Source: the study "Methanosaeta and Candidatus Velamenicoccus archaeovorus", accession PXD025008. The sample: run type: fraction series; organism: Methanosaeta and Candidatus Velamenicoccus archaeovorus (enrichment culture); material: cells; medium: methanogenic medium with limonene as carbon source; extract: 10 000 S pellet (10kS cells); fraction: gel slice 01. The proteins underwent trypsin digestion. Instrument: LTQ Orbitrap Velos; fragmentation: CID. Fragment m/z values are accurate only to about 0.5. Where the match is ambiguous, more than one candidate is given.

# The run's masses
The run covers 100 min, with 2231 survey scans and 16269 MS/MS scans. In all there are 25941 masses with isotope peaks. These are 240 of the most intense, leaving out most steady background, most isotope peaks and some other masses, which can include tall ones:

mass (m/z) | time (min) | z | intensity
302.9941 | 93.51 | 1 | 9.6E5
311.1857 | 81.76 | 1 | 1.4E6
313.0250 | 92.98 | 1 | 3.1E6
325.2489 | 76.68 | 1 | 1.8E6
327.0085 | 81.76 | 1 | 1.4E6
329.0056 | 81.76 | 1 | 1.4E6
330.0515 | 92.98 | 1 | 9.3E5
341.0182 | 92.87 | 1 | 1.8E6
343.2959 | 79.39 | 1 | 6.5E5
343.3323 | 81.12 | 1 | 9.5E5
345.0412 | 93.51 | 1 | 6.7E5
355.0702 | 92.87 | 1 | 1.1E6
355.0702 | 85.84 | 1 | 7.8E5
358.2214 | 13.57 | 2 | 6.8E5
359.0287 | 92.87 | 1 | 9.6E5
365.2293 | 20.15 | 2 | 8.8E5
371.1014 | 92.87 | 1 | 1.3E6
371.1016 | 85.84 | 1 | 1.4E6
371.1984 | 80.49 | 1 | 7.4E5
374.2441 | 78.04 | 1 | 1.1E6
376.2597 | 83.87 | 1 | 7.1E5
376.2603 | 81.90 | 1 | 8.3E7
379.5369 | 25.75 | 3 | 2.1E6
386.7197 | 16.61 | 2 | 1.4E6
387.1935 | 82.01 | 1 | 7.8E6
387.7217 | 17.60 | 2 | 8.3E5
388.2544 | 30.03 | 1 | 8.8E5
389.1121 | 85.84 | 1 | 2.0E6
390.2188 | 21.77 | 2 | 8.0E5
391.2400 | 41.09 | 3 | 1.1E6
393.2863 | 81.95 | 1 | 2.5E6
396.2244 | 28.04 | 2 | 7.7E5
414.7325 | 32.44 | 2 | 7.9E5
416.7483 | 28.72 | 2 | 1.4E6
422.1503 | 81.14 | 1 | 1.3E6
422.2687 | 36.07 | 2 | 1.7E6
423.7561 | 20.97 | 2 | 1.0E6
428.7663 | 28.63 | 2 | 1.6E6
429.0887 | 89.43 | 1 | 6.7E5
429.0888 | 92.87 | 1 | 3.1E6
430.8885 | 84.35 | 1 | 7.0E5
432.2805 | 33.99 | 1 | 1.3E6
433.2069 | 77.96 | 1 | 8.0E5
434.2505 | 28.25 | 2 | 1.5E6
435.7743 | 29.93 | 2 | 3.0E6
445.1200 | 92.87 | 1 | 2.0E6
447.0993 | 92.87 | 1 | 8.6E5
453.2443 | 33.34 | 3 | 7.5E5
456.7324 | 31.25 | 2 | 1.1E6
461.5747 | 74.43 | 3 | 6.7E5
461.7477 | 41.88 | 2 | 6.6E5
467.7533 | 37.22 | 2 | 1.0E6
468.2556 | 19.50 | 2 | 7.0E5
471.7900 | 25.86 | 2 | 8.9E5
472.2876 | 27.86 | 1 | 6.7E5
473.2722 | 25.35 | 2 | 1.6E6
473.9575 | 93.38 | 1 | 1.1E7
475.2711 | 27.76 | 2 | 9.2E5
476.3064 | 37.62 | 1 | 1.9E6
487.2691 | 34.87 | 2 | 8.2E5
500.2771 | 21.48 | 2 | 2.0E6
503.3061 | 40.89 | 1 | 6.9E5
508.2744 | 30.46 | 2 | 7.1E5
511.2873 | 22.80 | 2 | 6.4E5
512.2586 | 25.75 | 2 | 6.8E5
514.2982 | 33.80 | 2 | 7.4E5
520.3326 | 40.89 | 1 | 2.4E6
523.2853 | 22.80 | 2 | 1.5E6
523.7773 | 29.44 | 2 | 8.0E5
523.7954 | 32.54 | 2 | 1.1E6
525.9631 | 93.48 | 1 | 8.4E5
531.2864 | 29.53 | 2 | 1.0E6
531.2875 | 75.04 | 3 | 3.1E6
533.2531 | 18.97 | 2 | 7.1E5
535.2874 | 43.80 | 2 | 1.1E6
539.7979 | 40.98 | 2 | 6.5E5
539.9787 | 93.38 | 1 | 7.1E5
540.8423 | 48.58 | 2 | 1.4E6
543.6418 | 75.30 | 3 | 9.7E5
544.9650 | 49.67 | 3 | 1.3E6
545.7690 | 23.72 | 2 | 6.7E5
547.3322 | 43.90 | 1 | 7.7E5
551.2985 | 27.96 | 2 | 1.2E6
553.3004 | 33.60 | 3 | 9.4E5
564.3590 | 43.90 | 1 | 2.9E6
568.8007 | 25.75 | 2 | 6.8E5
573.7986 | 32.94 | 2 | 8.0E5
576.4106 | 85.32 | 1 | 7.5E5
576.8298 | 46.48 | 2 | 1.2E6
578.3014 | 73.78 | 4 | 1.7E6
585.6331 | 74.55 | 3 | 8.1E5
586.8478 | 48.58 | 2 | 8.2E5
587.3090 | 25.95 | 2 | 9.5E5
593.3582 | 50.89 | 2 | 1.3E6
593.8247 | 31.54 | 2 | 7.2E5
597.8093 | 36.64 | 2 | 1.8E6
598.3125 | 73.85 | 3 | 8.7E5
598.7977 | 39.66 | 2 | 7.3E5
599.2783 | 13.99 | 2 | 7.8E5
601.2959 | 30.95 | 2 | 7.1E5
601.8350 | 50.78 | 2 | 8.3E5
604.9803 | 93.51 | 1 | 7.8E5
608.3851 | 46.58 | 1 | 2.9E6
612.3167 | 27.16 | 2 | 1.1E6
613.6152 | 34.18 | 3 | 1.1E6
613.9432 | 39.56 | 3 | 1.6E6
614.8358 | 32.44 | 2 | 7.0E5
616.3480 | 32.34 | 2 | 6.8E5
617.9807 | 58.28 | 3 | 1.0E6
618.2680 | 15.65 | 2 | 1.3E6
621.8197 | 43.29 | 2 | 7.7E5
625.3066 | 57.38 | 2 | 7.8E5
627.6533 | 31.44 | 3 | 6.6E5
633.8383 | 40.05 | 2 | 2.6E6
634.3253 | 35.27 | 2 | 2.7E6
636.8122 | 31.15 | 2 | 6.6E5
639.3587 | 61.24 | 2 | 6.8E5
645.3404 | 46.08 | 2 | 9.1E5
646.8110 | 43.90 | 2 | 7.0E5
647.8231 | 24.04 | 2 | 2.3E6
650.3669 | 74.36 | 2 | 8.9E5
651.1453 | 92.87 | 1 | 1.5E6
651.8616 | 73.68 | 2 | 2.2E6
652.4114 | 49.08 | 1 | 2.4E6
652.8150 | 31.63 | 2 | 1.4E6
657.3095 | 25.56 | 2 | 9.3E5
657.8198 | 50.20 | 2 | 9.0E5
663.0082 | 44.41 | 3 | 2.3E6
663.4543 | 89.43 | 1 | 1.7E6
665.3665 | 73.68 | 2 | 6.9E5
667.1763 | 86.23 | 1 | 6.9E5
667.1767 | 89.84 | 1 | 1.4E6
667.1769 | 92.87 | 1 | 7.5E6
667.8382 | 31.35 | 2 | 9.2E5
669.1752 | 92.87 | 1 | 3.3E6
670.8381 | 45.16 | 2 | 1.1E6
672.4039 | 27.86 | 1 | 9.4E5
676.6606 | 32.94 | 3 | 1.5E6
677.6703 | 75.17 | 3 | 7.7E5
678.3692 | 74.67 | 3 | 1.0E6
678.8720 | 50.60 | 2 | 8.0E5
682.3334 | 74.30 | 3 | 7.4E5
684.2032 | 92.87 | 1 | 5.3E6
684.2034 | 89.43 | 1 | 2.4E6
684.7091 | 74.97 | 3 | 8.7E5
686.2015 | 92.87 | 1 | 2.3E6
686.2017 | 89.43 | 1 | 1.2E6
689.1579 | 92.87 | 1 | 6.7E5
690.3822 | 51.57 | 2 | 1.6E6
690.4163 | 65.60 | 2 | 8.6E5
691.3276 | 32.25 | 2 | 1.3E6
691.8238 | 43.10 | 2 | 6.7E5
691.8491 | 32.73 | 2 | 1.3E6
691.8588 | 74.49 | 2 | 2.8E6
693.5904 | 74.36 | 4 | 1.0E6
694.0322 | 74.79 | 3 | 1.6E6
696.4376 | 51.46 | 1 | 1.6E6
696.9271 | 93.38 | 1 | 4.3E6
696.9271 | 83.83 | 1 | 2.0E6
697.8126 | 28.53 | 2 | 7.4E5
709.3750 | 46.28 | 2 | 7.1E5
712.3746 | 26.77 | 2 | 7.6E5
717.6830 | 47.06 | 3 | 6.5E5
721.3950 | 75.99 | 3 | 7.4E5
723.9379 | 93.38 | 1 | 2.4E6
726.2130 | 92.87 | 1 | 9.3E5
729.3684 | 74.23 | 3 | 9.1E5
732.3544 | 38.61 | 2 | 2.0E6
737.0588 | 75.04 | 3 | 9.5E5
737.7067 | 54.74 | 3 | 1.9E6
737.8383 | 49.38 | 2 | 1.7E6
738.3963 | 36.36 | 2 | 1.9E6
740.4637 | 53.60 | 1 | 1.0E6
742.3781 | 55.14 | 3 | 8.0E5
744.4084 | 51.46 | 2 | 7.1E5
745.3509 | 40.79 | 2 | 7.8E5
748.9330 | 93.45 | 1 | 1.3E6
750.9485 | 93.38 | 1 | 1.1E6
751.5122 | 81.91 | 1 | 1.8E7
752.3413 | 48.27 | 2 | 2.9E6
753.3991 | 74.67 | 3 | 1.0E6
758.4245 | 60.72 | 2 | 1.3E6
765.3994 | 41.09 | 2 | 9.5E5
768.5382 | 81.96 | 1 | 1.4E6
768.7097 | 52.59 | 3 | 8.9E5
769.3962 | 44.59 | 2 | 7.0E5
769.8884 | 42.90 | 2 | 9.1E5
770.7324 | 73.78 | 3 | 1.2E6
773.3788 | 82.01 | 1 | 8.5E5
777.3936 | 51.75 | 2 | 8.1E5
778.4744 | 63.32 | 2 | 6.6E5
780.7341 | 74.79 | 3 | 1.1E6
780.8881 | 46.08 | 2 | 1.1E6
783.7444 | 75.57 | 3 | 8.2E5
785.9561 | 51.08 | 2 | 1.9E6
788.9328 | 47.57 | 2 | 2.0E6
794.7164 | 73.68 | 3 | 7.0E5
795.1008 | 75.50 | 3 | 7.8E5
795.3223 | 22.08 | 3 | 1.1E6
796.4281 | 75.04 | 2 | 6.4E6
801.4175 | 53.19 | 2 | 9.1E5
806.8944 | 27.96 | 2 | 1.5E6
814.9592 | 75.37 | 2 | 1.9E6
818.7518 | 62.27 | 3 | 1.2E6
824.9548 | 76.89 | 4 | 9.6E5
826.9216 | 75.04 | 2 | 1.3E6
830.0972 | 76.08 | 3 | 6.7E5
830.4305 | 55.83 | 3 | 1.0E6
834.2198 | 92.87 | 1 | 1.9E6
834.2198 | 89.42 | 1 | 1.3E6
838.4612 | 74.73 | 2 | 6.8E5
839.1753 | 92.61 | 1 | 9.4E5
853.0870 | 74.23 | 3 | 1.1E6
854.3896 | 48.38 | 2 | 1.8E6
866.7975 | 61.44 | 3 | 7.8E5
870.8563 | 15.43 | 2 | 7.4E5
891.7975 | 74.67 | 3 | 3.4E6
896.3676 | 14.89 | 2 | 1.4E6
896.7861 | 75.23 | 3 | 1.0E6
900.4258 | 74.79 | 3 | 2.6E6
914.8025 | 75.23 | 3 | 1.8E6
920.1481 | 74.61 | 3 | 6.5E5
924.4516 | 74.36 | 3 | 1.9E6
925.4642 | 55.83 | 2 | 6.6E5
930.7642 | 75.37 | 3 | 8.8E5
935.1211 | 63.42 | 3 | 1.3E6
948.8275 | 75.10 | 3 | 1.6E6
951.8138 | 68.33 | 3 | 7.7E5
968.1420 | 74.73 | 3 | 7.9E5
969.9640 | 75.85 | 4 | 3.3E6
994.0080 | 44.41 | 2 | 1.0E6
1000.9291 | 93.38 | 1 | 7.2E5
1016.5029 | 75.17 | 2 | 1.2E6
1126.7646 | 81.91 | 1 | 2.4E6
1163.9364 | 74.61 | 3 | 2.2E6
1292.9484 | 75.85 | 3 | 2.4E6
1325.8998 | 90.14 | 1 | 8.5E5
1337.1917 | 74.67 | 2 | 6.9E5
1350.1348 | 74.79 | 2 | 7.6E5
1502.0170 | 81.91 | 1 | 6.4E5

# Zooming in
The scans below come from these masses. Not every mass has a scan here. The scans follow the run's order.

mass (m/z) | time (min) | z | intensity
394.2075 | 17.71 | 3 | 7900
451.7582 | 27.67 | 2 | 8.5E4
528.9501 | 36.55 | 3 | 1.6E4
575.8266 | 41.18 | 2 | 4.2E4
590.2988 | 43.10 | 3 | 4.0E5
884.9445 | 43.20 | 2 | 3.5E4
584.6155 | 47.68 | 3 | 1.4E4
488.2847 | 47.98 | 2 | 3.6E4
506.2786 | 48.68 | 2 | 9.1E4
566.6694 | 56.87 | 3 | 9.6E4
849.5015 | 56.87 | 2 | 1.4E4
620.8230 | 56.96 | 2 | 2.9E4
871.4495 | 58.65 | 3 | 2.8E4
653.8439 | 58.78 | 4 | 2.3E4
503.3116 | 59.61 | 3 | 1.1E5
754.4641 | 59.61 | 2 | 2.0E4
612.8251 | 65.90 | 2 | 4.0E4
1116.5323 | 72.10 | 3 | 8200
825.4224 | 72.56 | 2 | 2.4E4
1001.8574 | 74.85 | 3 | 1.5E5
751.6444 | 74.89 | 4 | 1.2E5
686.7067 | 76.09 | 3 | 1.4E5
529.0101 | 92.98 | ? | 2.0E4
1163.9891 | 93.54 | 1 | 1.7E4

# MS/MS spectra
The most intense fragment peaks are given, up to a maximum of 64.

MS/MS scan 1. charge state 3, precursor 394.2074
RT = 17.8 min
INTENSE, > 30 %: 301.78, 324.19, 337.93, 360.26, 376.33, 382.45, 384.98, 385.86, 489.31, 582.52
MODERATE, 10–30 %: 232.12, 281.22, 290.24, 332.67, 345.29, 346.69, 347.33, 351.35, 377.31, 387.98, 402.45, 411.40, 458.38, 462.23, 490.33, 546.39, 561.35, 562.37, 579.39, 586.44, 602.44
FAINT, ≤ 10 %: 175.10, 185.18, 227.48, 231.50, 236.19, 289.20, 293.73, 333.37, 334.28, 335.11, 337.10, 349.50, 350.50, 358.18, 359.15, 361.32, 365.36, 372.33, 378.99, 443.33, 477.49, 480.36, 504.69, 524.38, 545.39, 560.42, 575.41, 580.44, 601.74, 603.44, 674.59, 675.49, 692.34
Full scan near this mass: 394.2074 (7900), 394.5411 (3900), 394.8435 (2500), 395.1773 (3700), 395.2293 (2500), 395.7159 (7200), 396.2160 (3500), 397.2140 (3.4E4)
Hits:
1) QVHDVIEANR - secure
Fragment assignments: 175.10 -> y1 | 289.20 -> y2 | 290.24 -> b5^2 | 301.78 -> y5^2 | 337.93 -> b6-H2O^2 | 346.69 -> b6^2 | 351.35 -> y6^2 | 360.26 -> y3 | 361.32 -> y3 13C | 365.36 -> b3 | 402.45 -> b7-H2O^2 | 411.40 -> b7^2 | 462.23 -> b4-H2O | 477.49 -> y8^2 | 480.36 -> b4 | 489.31 -> y4 | 490.33 -> y4 13C | 579.39 -> b5 | 580.44 -> b5 13C | 602.44 -> y5 | 603.44 -> y5 13C | 692.34 -> b6

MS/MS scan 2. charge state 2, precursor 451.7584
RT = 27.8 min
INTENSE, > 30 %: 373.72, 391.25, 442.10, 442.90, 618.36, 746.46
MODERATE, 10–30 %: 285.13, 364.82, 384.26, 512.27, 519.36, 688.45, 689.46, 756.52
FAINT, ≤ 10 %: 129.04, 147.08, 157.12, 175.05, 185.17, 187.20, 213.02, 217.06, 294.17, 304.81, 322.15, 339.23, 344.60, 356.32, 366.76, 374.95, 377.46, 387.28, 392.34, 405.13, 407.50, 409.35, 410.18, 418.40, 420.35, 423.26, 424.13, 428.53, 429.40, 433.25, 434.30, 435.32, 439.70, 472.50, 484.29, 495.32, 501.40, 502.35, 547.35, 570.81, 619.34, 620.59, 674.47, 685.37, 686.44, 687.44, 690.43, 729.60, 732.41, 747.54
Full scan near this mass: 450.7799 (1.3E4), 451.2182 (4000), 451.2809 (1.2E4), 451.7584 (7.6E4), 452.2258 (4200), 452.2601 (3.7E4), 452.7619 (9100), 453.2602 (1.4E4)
Hits:
1) GVQVQPFK - secure
Fragment assignments: 147.08 -> y1 | 157.12 -> b2 | 285.13 -> b3 | 294.17 -> y2 | 373.72 -> y6^2 | 384.26 -> b4 | 391.25 -> y3 | 392.34 -> y3 13C | 423.26 -> y7^2 | 502.35 -> y4-NH3 | 512.27 -> b5 | 519.36 -> y4 | 618.36 -> y5 | 619.34 -> y5 13C | 746.46 -> y6 | 747.54 -> y6 13C | 756.52 -> b7

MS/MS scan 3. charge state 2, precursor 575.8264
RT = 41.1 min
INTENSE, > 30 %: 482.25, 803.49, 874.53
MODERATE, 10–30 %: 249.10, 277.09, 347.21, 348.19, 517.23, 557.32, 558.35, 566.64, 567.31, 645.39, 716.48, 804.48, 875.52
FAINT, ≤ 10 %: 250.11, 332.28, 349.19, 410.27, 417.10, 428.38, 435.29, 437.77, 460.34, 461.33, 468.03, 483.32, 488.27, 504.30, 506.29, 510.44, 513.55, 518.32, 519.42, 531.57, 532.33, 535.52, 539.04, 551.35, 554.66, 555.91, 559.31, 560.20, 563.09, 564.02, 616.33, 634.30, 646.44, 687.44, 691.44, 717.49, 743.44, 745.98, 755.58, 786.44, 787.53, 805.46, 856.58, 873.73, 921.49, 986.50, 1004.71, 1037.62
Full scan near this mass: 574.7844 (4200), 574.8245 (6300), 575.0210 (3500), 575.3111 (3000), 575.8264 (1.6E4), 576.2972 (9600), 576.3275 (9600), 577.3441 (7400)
Hits:
1) LYASAQGISLK - secure
Fragment assignments: 249.10 -> a2 | 277.09 -> b2 | 347.21 -> y3 | 348.19 -> b3 | 435.29 -> b4 | 460.34 -> y4 | 488.27 -> b5-H2O | 506.29 -> b5 | 517.23 -> y5 | 518.32 -> y5 13C | 566.64 -> p-H2O^2 | 616.33 -> b6-H2O | 634.30 -> b6 | 645.39 -> y6 | 646.44 -> y6 13C | 691.44 -> b7 | 716.48 -> y7 | 717.49 -> y7 13C | 803.49 -> y8 | 856.58 -> y9-H2O | 874.53 -> y9 | 875.52 -> y9 13C | 986.50 -> b10-H2O | 1037.62 -> y10

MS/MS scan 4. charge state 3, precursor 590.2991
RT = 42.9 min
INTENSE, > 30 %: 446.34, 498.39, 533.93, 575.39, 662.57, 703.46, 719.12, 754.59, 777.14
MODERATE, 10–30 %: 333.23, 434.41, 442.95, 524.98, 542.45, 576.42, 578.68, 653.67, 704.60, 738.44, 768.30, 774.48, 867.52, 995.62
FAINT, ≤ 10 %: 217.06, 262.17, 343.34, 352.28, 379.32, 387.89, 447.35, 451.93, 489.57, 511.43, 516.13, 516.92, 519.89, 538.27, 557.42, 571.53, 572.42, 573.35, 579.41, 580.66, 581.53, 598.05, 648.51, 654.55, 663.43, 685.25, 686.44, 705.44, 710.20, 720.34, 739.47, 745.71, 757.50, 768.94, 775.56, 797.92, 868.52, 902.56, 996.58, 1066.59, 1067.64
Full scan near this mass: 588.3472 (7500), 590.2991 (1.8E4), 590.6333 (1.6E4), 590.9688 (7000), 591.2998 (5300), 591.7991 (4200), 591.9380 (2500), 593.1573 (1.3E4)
Hits:
1) SEIAHTVEQAQEIASR - secure
Fragment assignments: 217.06 -> b2 | 262.17 -> y2 | 333.23 -> y3 | 352.28 -> y6^2 | 387.89 -> y7^2 | 434.41 -> b8^2 | 442.95 -> y8-H2O^2 | 446.34 -> y4 | 447.35 -> y4 13C | 451.93 -> y8^2 | 498.39 -> b9^2 | 516.13 -> y9^2 | 524.98 -> b10-H2O^2 | 533.93 -> b10^2 | 538.27 -> b5 | 575.39 -> y5 | 576.42 -> y5 13C | 598.05 -> b11^2 | 662.57 -> b12^2 | 686.44 -> y6-NH3 | 703.46 -> y6 | 704.60 -> y6 13C | 719.12 -> b13^2 | 738.44 -> b7 | 739.47 -> b7 13C | 754.59 -> b14^2 | 757.50 -> y7-NH3 | 774.48 -> y7 | 775.56 -> y7 13C | 777.14 -> y14^2 | 797.92 -> b15^2 | 867.52 -> b8 | 868.52 -> b8 13C | 902.56 -> y8 | 995.62 -> b9 | 996.58 -> b9 13C | 1066.59 -> b10 | 1067.64 -> b10 13C

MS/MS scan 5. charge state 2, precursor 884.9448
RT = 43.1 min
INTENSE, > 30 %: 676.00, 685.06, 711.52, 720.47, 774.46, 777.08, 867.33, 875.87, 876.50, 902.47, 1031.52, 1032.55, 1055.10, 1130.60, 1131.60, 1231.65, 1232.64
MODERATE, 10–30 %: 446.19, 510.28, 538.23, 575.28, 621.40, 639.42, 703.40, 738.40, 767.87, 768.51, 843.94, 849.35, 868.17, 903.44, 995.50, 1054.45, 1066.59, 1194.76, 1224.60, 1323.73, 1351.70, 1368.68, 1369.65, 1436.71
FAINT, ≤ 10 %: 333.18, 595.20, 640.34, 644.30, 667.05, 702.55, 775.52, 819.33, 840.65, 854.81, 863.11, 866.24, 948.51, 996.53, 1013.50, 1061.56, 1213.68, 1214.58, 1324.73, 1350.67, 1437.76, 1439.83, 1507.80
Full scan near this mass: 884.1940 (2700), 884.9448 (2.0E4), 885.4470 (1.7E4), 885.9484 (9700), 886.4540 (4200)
Same neutral mass as scan 4, in a different charge state and at about the same time. The peaks in common include that scan's b10, y3, y4, y5, y6, y7, y8 and y14^2.
Hits:
1) SEIAHTVEQAQEIASR - secure
Fragment assignments: 333.18 -> y3 | 446.19 -> y4 | 510.28 -> a5 | 538.23 -> b5 | 575.28 -> y5 | 621.40 -> b6-H2O | 639.42 -> b6 | 640.34 -> b6 13C | 685.06 -> y12^2 | 703.40 -> y6 | 720.47 -> y13^2 or b7-H2O | 738.40 -> b7 | 767.87 -> y14-H2O^2 | 774.46 -> y7 | 775.52 -> y7 13C | 777.08 -> y14^2 | 849.35 -> b8-H2O | 867.33 -> b8 | 868.17 -> b8 13C | 875.87 -> p-H2O^2 | 902.47 -> y8 | 903.44 -> y8 13C | 995.50 -> b9 | 996.53 -> b9 13C | 1013.50 -> y9-H2O | 1031.52 -> y9 | 1032.55 -> y9 13C | 1066.59 -> b10 | 1130.60 -> y10 | 1131.60 -> y10 13C | 1213.68 -> y11-H2O | 1231.65 -> y11 | 1232.64 -> y11 13C | 1323.73 -> b12 | 1324.73 -> b12 13C | 1350.67 -> y12-H2O | 1351.70 -> y12-NH3 | 1368.68 -> y12 | 1369.65 -> y12 13C | 1436.71 -> b13 | 1437.76 -> b13 13C | 1439.83 -> y13 | 1507.80 -> b14

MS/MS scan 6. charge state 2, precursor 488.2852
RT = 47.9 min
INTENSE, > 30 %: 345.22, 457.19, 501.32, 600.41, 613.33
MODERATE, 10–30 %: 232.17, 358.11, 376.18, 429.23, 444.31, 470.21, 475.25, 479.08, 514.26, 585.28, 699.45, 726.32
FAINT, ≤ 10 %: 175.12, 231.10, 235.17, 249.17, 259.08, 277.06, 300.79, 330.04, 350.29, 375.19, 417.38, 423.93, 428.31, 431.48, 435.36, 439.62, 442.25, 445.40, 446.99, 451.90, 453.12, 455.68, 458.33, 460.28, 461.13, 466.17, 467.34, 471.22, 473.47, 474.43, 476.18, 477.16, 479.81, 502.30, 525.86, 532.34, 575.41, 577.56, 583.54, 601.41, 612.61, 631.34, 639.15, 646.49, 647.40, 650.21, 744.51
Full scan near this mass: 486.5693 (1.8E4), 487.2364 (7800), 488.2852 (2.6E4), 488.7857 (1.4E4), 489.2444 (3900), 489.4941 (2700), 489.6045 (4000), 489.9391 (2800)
Hits:
1) EFVVGVIGR - secure
Fragment assignments: 175.12 -> y1 | 232.17 -> y2 | 249.17 -> a2 | 259.08 -> b2-H2O | 277.06 -> b2 | 300.79 -> y6^2 | 345.22 -> y3 | 350.29 -> y7^2 | 358.11 -> b3-H2O | 376.18 -> b3 | 444.31 -> y4 | 445.40 -> y4 13C | 457.19 -> b4-H2O | 458.33 -> b4-H2O 13C | 475.25 -> b4 | 476.18 -> b4 13C | 479.08 -> p-H2O^2 | 501.32 -> y5 | 502.30 -> y5 13C | 514.26 -> b5-H2O | 600.41 -> y6 | 601.41 -> y6 13C | 613.33 -> b6-H2O | 631.34 -> b6 | 699.45 -> y7 | 744.51 -> b7

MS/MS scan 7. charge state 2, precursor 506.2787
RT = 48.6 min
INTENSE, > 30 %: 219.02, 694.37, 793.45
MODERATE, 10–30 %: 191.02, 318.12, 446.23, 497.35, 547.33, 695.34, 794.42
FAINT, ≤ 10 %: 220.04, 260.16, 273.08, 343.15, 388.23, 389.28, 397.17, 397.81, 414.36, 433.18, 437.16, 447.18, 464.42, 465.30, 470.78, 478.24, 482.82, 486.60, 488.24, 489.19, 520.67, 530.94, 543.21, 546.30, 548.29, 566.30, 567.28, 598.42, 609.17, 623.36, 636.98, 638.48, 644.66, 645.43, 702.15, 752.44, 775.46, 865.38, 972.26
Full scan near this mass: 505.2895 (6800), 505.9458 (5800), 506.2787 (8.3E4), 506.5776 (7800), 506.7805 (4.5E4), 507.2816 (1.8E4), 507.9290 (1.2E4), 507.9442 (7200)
Hits:
1) AFVFTGELK - secure
Fragment assignments: 191.02 -> a2 | 219.02 -> b2 | 260.16 -> y2 | 318.12 -> b3 | 388.23 -> y7-H2O^2 | 397.17 -> y7^2 | 437.16 -> a4 | 446.23 -> y4 | 465.30 -> b4 | 470.78 -> y8^2 | 497.35 -> p-H2O^2 | 547.33 -> y5 | 566.30 -> b5 | 567.28 -> b5 13C | 623.36 -> b6 | 694.37 -> y6 | 695.34 -> y6 13C | 752.44 -> b7 | 775.46 -> y7-H2O | 793.45 -> y7 | 794.42 -> y7 13C | 865.38 -> b8

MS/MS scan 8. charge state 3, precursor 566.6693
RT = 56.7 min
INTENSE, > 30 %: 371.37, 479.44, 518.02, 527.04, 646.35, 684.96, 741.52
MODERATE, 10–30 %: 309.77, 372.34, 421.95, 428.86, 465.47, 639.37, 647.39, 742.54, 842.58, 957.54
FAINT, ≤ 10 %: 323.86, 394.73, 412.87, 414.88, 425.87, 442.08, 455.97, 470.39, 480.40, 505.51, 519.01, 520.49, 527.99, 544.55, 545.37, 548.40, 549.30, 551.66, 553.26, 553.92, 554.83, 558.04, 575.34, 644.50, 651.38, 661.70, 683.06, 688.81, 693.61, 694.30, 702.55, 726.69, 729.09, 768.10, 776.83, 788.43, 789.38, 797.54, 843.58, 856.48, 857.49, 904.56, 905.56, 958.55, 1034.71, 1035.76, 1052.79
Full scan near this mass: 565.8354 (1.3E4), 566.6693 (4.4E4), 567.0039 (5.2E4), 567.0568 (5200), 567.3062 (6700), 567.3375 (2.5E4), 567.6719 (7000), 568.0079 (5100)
Hits:
1) GRDFVAPLTPVVSVIK - secure
Fragment assignments: 371.37 -> y7^2 | 412.87 -> y8-H2O^2 | 421.95 -> y8^2 | 428.86 -> b8^2 | 470.39 -> b9-H2O^2 | 479.44 -> b9^2 | 527.04 -> y10^2 | 575.34 -> b5 | 644.50 -> y6 | 646.35 -> b6 | 647.39 -> b6 13C | 741.52 -> y7 | 742.54 -> y7 13C | 842.58 -> y8 | 843.58 -> y8 13C | 856.48 -> b8 | 857.49 -> b8 13C | 957.54 -> b9 | 958.55 -> b9 13C | 1052.79 -> y10

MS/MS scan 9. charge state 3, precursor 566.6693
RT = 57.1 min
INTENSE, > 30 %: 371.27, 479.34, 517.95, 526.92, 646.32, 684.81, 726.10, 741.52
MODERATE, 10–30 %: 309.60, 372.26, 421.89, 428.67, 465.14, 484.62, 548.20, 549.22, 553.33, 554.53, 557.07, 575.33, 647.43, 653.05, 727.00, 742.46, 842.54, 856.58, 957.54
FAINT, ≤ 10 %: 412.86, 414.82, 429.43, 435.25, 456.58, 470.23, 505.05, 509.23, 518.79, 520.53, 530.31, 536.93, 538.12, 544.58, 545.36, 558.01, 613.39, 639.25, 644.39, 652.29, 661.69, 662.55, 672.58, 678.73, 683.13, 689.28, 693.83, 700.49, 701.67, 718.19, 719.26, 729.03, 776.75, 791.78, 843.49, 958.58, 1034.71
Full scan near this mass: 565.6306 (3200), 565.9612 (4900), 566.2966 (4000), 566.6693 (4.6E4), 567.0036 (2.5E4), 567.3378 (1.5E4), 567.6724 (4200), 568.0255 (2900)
Same precursor as scan 8 and at about the same time. The peaks in common include scan 8's b9, b9^2, y6, y7, y7^2, y8, y8^2 and y10^2.
Hits:
1) GRDFVAPLTPVVSVIK - secure
Fragment assignments: 371.27 -> y7^2 | 412.86 -> y8-H2O^2 | 421.89 -> y8^2 | 428.67 -> b8^2 | 479.34 -> b9^2 | 526.92 -> y10^2 | 545.36 -> y5 | 575.33 -> b5 | 644.39 -> y6 | 646.32 -> b6 | 647.43 -> b6 13C | 741.52 -> y7 | 742.46 -> y7 13C | 776.75 -> b15^2 | 842.54 -> y8 | 843.49 -> y8 13C | 856.58 -> b8 | 957.54 -> b9 | 958.58 -> b9 13C

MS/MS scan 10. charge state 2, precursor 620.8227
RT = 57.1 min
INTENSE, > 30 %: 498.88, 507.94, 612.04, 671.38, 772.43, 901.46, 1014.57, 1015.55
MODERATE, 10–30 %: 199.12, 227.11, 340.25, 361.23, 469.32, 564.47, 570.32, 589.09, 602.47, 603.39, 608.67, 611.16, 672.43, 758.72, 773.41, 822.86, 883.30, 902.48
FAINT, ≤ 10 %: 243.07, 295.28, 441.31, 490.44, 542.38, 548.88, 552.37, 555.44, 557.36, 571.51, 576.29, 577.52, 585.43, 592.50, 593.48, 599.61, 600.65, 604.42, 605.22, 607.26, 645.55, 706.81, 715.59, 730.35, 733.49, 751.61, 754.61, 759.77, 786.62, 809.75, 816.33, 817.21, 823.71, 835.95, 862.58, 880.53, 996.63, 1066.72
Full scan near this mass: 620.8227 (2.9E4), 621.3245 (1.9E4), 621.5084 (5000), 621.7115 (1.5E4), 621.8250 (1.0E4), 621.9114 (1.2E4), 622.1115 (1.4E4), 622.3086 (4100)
Hits:
1) LLLETYM(+15.99)WR - secure
Fragment assignments: 199.12 -> a2 | 227.11 -> b2 | 340.25 -> b3 | 361.23 -> y2 | 441.31 -> a4 | 469.32 -> b4 | 498.88 -> y7-H2O^2 | 507.94 -> y7^2 | 542.38 -> a5 | 552.37 -> b5-H2O | 564.47 -> y8^2 | 570.32 -> b5 | 571.51 -> b5 13C | 612.04 -> p-H2O^2 | 671.38 -> y4 | 672.43 -> y4 13C | 733.49 -> b6 | 772.43 -> y5 | 773.41 -> y5 13C | 862.58 -> b7-H2O | 880.53 -> b7 | 883.30 -> y6-H2O | 901.46 -> y6 | 902.48 -> y6 13C | 1014.57 -> y7 | 1015.55 -> y7 13C | 1066.72 -> b8

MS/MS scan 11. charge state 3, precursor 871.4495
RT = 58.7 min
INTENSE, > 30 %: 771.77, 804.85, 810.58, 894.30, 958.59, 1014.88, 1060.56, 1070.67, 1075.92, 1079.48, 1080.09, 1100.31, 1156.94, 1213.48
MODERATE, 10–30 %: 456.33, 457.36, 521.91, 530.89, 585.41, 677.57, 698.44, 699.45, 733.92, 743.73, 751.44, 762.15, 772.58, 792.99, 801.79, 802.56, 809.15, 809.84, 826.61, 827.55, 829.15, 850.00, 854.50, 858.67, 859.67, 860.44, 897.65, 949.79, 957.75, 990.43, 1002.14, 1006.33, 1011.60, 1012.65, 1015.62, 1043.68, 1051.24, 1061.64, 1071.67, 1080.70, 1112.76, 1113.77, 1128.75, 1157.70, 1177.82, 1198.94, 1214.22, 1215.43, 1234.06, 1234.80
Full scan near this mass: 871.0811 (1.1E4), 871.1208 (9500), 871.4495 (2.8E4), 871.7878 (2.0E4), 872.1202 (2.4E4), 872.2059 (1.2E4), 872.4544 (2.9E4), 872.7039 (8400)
Hits:
1) IAPM(+15.99)EHVYLGPEFTNAQIEPVLK - secure
Fragment assignments: 456.33 -> y4 | 585.41 -> y5 | 677.57 -> b12^2 | 698.44 -> y6 | 699.45 -> y6 13C | 743.73 -> y13^2 | 771.77 -> y14^2 | 801.79 -> b14^2 | 826.61 -> y7 | 858.67 -> b15^2 | 894.30 -> b16^2 | 897.65 -> y8 | 1011.60 -> y9 | 1014.88 -> b18^2 | 1070.67 -> b9 | 1071.67 -> b9 13C | 1079.48 -> b19^2 | 1112.76 -> y10 | 1234.06 -> b22^2

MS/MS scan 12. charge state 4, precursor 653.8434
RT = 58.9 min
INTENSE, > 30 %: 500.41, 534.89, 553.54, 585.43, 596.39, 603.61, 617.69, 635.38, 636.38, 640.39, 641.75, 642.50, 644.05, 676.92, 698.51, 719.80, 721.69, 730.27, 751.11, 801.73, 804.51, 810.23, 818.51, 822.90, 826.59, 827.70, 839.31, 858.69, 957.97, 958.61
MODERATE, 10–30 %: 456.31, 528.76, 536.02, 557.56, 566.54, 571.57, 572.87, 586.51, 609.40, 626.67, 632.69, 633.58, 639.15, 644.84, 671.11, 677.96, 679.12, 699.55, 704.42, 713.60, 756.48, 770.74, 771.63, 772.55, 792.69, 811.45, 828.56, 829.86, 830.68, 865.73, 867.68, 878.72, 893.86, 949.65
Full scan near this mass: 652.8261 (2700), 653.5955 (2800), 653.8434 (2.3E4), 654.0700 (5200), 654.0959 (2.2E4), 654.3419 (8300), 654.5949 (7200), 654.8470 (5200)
The same neutral mass as scan 11, in a different charge state and at about the same time. Recurring here: that scan's b14^2, b15^2, y4, y5, y6 and y7.
Hits:
1) IAPM(+15.99)EHVYLGPEFTNAQIEPVLK - secure
Fragment assignments: 456.31 -> y4 | 585.43 -> y5 | 586.51 -> y5 13C | 698.51 -> y6 | 699.55 -> y6 13C | 751.11 -> b13^2 | 801.73 -> b14^2 | 826.59 -> y7 | 858.69 -> b15^2 | 957.97 -> b17^2

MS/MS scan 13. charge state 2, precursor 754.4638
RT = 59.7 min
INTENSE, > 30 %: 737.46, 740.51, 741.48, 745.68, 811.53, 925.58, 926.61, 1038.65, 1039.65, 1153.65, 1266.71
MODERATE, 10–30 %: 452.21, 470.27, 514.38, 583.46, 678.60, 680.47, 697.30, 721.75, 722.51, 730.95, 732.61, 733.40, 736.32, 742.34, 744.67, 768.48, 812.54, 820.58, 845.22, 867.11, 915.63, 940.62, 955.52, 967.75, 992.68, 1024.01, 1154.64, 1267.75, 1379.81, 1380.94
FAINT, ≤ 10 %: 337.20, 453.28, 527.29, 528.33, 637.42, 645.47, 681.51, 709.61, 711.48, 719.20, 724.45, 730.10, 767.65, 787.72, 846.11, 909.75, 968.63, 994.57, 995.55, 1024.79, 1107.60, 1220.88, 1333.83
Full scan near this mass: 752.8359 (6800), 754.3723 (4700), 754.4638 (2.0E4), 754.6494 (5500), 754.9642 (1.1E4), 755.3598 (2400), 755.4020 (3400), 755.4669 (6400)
Hits:
1) KLLDLNAPEIIIR - secure
Fragment assignments: 337.20 -> b3-H2O | 452.21 -> b4-H2O | 470.27 -> b4 | 514.38 -> y4 | 583.46 -> b5 | 680.47 -> b6-NH3 | 681.51 -> b6-NH3 13C | 697.30 -> b6 | 740.51 -> y6 | 741.48 -> y6 13C | 745.68 -> p-H2O^2 | 768.48 -> b7 | 811.53 -> y7 | 812.54 -> y7 13C | 925.58 -> y8 | 926.61 -> y8 13C | 994.57 -> b9 | 1038.65 -> y9 | 1039.65 -> y9 13C | 1107.60 -> b10 | 1153.65 -> y10 | 1154.64 -> y10 13C | 1220.88 -> b11 | 1266.71 -> y11 | 1267.75 -> y11 13C | 1333.83 -> b12 | 1379.81 -> y12 | 1380.94 -> y12 13C

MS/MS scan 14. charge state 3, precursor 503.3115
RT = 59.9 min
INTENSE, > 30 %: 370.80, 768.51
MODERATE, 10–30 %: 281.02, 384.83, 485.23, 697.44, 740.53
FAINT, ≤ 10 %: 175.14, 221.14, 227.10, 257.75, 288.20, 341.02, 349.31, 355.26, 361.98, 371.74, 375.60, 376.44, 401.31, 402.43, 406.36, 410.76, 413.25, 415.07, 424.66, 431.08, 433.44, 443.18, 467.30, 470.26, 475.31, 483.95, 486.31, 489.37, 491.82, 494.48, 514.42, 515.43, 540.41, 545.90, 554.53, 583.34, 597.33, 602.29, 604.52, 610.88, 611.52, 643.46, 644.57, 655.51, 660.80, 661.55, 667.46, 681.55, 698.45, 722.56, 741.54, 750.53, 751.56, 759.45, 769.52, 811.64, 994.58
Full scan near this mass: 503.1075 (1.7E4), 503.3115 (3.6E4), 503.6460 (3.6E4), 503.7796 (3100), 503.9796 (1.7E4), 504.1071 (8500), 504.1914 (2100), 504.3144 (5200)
The same neutral mass as scan 13, at another charge and at about the same time. Recurring here: scan 13's b4, b5, b6, b7, b9, y4, y6 and y7.
Hits:
1) KLLDLNAPEIIIR - secure
Fragment assignments: 257.75 -> y4^2 | 288.20 -> y2 | 349.31 -> b6^2 | 355.26 -> b3 | 370.80 -> y6^2 | 384.83 -> b7^2 | 401.31 -> y3 | 402.43 -> y3 13C | 406.36 -> y7^2 | 433.44 -> b8^2 | 470.26 -> b4 | 514.42 -> y4 | 515.43 -> y4 13C | 554.53 -> b10^2 | 583.34 -> b5 | 610.88 -> b11^2 | 643.46 -> y5 | 644.57 -> y5 13C | 667.46 -> b12^2 | 697.44 -> b6 | 698.45 -> b6 13C | 740.53 -> y6 | 741.54 -> y6 13C | 750.53 -> b7-H2O | 768.51 -> b7 | 769.52 -> b7 13C | 811.64 -> y7 | 994.58 -> b9

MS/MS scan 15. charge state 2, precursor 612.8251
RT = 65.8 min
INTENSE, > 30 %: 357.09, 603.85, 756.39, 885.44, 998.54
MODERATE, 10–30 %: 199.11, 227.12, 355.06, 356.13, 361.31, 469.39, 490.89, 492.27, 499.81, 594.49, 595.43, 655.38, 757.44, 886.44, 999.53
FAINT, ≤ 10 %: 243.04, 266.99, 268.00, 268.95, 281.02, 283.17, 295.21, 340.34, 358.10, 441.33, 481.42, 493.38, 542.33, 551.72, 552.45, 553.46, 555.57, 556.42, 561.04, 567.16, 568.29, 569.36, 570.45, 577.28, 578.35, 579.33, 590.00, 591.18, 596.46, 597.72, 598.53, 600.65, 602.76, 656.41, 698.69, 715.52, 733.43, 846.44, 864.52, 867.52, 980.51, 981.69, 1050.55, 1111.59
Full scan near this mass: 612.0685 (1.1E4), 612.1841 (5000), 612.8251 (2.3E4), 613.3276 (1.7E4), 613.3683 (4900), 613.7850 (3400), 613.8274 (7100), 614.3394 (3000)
Against scan 10, this peptide measures about 16.00 Da lighter. The peaks in common include scan 10's b2, b3, b4, b5, b6 and y2. Moved by the same mass: scan 10's b7 to 864.52, b8 to 1050.55, y4 to 655.38, y5 to 756.39, y6 to 885.44.
Hits:
1) LLLETYMWR - secure
Fragment assignments: 199.11 -> a2 | 227.12 -> b2 | 340.34 -> b3 | 361.31 -> y2 | 441.33 -> a4 | 469.39 -> b4 | 490.89 -> y7-H2O^2 | 492.27 -> y3 | 493.38 -> y3 13C | 499.81 -> y7^2 | 552.45 -> b5-H2O | 553.46 -> b5-H2O 13C | 556.42 -> y8^2 | 570.45 -> b5 | 603.85 -> p-H2O^2 | 655.38 -> y4 | 656.41 -> y4 13C | 715.52 -> b6-H2O | 733.43 -> b6 | 756.39 -> y5 | 757.44 -> y5 13C | 846.44 -> b7-H2O | 864.52 -> b7 | 867.52 -> y6-H2O | 885.44 -> y6 | 886.44 -> y6 13C | 980.51 -> y7-H2O | 981.69 -> y7-H2O 13C | 998.54 -> y7 | 999.53 -> y7 13C | 1050.55 -> b8 | 1111.59 -> y8

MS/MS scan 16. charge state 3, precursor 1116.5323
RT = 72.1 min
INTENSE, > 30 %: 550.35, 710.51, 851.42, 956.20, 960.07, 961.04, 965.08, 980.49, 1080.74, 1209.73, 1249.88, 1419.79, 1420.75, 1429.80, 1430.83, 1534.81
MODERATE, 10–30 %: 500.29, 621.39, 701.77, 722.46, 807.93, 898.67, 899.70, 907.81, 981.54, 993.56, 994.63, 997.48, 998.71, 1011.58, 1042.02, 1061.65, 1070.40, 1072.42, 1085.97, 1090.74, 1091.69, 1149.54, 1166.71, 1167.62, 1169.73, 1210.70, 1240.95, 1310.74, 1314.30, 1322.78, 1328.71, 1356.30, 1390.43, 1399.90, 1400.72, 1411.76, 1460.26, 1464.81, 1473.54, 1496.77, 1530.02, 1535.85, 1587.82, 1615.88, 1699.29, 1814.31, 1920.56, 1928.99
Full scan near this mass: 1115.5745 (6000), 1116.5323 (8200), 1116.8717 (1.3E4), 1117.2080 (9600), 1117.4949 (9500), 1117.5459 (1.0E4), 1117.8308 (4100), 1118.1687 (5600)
Hits:
1) ISMGHIATTVSDDTPSSLDPLTQEETAFLDR - secure
Fragment assignments: 550.35 -> y4 | 621.39 -> y5 | 710.51 -> b7 or y12^2 | 722.46 -> y6 | 851.42 -> y7 | 898.67 -> b18-H2O^2 | 907.81 -> b18^2 | 956.20 -> b19-H2O^2 | 960.07 -> y17^2 | 965.08 -> b19^2 | 980.49 -> y8 | 993.56 -> b10-H2O | 994.63 -> b10-H2O 13C | 1011.58 -> b10 | 1070.40 -> b21^2 | 1209.73 -> y10 | 1210.70 -> y10 13C | 1310.74 -> b13-H2O or y24-H2O^2 | 1322.78 -> y11 | 1328.71 -> b13 | 1399.90 -> b27^2 | 1411.76 -> y26^2 or b14-H2O | 1419.79 -> y12 | 1420.75 -> y12 13C | 1429.80 -> b14 | 1430.83 -> b14 13C | 1473.54 -> b28^2 | 1530.02 -> b29^2 | 1534.81 -> y13 | 1535.85 -> y13 13C | 1928.99 -> b19

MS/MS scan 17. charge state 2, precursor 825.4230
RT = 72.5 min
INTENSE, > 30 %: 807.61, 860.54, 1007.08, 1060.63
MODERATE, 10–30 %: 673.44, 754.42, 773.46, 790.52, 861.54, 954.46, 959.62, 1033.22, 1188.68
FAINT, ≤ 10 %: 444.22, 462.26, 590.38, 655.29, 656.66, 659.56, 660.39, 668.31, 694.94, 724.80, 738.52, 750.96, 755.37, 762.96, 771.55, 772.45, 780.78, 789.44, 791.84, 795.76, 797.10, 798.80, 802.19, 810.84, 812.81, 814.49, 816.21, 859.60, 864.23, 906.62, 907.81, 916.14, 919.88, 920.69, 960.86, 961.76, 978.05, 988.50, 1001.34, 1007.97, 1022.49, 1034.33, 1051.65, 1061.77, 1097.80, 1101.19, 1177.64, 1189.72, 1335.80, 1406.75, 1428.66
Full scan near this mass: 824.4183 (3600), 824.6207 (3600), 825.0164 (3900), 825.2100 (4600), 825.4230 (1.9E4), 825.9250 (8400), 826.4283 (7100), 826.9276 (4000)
Hits:
1) ENAFQTVSLDDLLGK - secure
Fragment assignments: 444.22 -> b4-H2O | 462.26 -> b4 | 590.38 -> b5 | 660.39 -> y6 | 673.44 -> b6-H2O | 772.45 -> b7-H2O | 773.46 -> y7 | 790.52 -> b7 | 860.54 -> y8 | 861.54 -> y8 13C | 959.62 -> y9 | 1060.63 -> y10 | 1061.77 -> y10 13C | 1188.68 -> y11 | 1189.72 -> y11 13C | 1335.80 -> y12 | 1406.75 -> y13 | 1428.66 -> b13-H2O

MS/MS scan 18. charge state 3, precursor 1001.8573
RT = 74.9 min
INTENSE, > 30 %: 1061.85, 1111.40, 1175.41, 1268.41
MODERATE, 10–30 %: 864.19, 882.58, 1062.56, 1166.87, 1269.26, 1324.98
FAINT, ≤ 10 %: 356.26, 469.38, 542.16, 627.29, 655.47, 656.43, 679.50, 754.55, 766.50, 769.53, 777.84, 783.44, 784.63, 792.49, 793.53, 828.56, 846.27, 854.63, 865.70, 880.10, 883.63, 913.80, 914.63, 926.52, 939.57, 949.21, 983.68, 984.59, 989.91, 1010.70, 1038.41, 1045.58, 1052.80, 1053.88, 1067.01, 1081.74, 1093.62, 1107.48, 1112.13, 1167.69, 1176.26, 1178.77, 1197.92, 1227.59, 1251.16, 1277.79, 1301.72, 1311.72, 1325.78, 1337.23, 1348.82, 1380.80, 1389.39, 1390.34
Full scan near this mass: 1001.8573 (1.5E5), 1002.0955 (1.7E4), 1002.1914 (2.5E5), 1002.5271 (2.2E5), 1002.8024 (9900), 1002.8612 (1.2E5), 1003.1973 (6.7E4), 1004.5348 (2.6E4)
Hits:
1) LLELWQVPQAVATDKDDAAFLQFAASR - secure
Fragment assignments: 469.38 -> b4 | 655.47 -> b5 | 679.50 -> y6 | 766.50 -> b6-NH3 | 783.44 -> b6 | 784.63 -> b6 13C | 792.49 -> y7 | 828.56 -> y15^2 | 864.19 -> y16^2 | 882.58 -> b7 | 883.63 -> b7 13C | 913.80 -> y17^2 | 939.57 -> y8 | 1010.70 -> y9 | 1061.85 -> y20^2 | 1081.74 -> y10 | 1107.48 -> b9 | 1111.40 -> y21^2 | 1175.41 -> y22^2 | 1178.77 -> b10 | 1268.41 -> y23^2 | 1277.79 -> b11 | 1311.72 -> y12 | 1324.98 -> y24^2 | 1348.82 -> b12 | 1389.39 -> y25^2

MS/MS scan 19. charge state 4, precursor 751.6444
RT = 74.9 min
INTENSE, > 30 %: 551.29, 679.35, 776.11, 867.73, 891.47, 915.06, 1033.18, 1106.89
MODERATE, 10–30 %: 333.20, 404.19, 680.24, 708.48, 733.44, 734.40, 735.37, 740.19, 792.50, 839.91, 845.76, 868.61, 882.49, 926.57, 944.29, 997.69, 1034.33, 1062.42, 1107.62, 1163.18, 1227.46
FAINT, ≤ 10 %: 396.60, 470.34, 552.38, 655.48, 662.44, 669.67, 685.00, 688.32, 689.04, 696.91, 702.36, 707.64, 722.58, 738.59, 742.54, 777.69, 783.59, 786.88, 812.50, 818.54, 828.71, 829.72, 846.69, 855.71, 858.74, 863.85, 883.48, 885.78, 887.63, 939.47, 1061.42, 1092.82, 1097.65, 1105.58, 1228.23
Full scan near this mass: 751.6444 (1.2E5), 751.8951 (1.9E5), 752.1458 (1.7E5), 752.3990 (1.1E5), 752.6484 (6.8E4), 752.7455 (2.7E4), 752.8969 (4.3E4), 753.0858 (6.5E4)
Same neutral mass as scan 18, in a different charge state and at about the same time. The peaks in common include scan 18's b7, b9, y6, y7, y8, y15^2, y16^2 and y20^2.
Hits:
1) LLELWQVPQAVATDKDDAAFLQFAASR - secure
Fragment assignments: 333.20 -> y3 | 404.19 -> y4 | 470.34 -> y8^2 | 551.29 -> y5 | 552.38 -> y5 13C | 655.48 -> b5 | 679.35 -> y6 | 680.24 -> y6 13C | 792.50 -> y7 | 828.71 -> y15^2 | 845.76 -> y23^3 | 863.85 -> y16^2 | 882.49 -> b7 | 926.57 -> y25^3 | 939.47 -> y8 | 997.69 -> b18^2 | 1033.18 -> b19^2 | 1061.42 -> y20^2 | 1097.65 -> b20-H2O^2 | 1106.89 -> b20^2 | 1107.62 -> b9 | 1163.18 -> b21^2 | 1227.46 -> b22^2

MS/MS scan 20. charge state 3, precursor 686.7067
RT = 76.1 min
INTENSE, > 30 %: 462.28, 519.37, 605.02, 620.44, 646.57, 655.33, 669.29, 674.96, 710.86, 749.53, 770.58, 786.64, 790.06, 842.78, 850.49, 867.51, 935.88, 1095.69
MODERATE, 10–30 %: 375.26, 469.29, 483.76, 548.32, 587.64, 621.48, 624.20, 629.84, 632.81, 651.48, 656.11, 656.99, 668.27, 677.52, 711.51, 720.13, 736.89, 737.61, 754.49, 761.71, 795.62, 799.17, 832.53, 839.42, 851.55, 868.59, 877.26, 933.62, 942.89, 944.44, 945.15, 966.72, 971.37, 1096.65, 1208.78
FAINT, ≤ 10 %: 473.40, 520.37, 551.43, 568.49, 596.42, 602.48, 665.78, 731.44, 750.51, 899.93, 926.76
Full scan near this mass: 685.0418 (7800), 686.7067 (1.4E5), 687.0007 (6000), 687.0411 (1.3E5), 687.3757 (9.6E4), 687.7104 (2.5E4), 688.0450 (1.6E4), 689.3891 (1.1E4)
Hits:
1) VAANLVDAIVELTETGSSLR - secure
Fragment assignments: 375.26 -> y3 | 462.28 -> y4 | 469.29 -> b5 | 483.76 -> b10^2 | 519.37 -> y5 | 520.37 -> y5 13C | 548.32 -> b11^2 | 551.43 -> b6-NH3 | 568.49 -> b6 | 602.48 -> y6-H2O | 605.02 -> b12^2 | 620.44 -> y6 | 621.48 -> y6 13C | 646.57 -> b13-H2O^2 | 655.33 -> b13^2 | 710.86 -> b14-H2O^2 | 720.13 -> b14^2 | 731.44 -> y7-H2O | 749.53 -> y7 | 750.51 -> y7 13C | 754.49 -> b8 | 761.71 -> b15-H2O^2 | 770.58 -> b15^2 | 790.06 -> b16-H2O^2 | 795.62 -> y15^2 | 799.17 -> b16^2 | 832.53 -> y8-H2O | 842.78 -> b17^2 | 850.49 -> y8 | 851.55 -> y8 13C | 867.51 -> b9 | 868.59 -> b9 13C | 877.26 -> b18-H2O^2 | 933.62 -> b19-H2O^2 | 942.89 -> b19^2 | 944.44 -> y18^2 | 966.72 -> b10 | 1095.69 -> b11 | 1096.65 -> b11 13C | 1208.78 -> b12

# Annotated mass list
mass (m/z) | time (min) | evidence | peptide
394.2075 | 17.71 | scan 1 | QVHDVIEANR
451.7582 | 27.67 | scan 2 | GVQVQPFK
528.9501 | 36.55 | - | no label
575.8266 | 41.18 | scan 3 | LYASAQGISLK
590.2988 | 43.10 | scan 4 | SEIAHTVEQAQEIASR
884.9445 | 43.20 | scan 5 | SEIAHTVEQAQEIASR
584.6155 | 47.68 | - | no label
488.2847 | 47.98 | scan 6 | EFVVGVIGR
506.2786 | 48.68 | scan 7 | AFVFTGELK
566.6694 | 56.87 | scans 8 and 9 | GRDFVAPLTPVVSVIK
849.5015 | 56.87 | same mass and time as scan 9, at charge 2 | GRDFVAPLTPVVSVIK
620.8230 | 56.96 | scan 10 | LLLETYM(+15.99)WR
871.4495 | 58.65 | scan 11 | IAPM(+15.99)EHVYLGPEFTNAQIEPVLK
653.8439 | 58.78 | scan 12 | IAPM(+15.99)EHVYLGPEFTNAQIEPVLK
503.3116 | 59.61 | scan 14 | KLLDLNAPEIIIR
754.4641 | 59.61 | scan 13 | KLLDLNAPEIIIR
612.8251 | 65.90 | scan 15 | LLLETYMWR
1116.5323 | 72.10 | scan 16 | ISMGHIATTVSDDTPSSLDPLTQEETAFLDR
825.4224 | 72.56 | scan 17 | ENAFQTVSLDDLLGK
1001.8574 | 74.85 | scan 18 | LLELWQVPQAVATDKDDAAFLQFAASR
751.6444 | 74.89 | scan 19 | LLELWQVPQAVATDKDDAAFLQFAASR
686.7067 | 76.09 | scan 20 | VAANLVDAIVELTETGSSLR
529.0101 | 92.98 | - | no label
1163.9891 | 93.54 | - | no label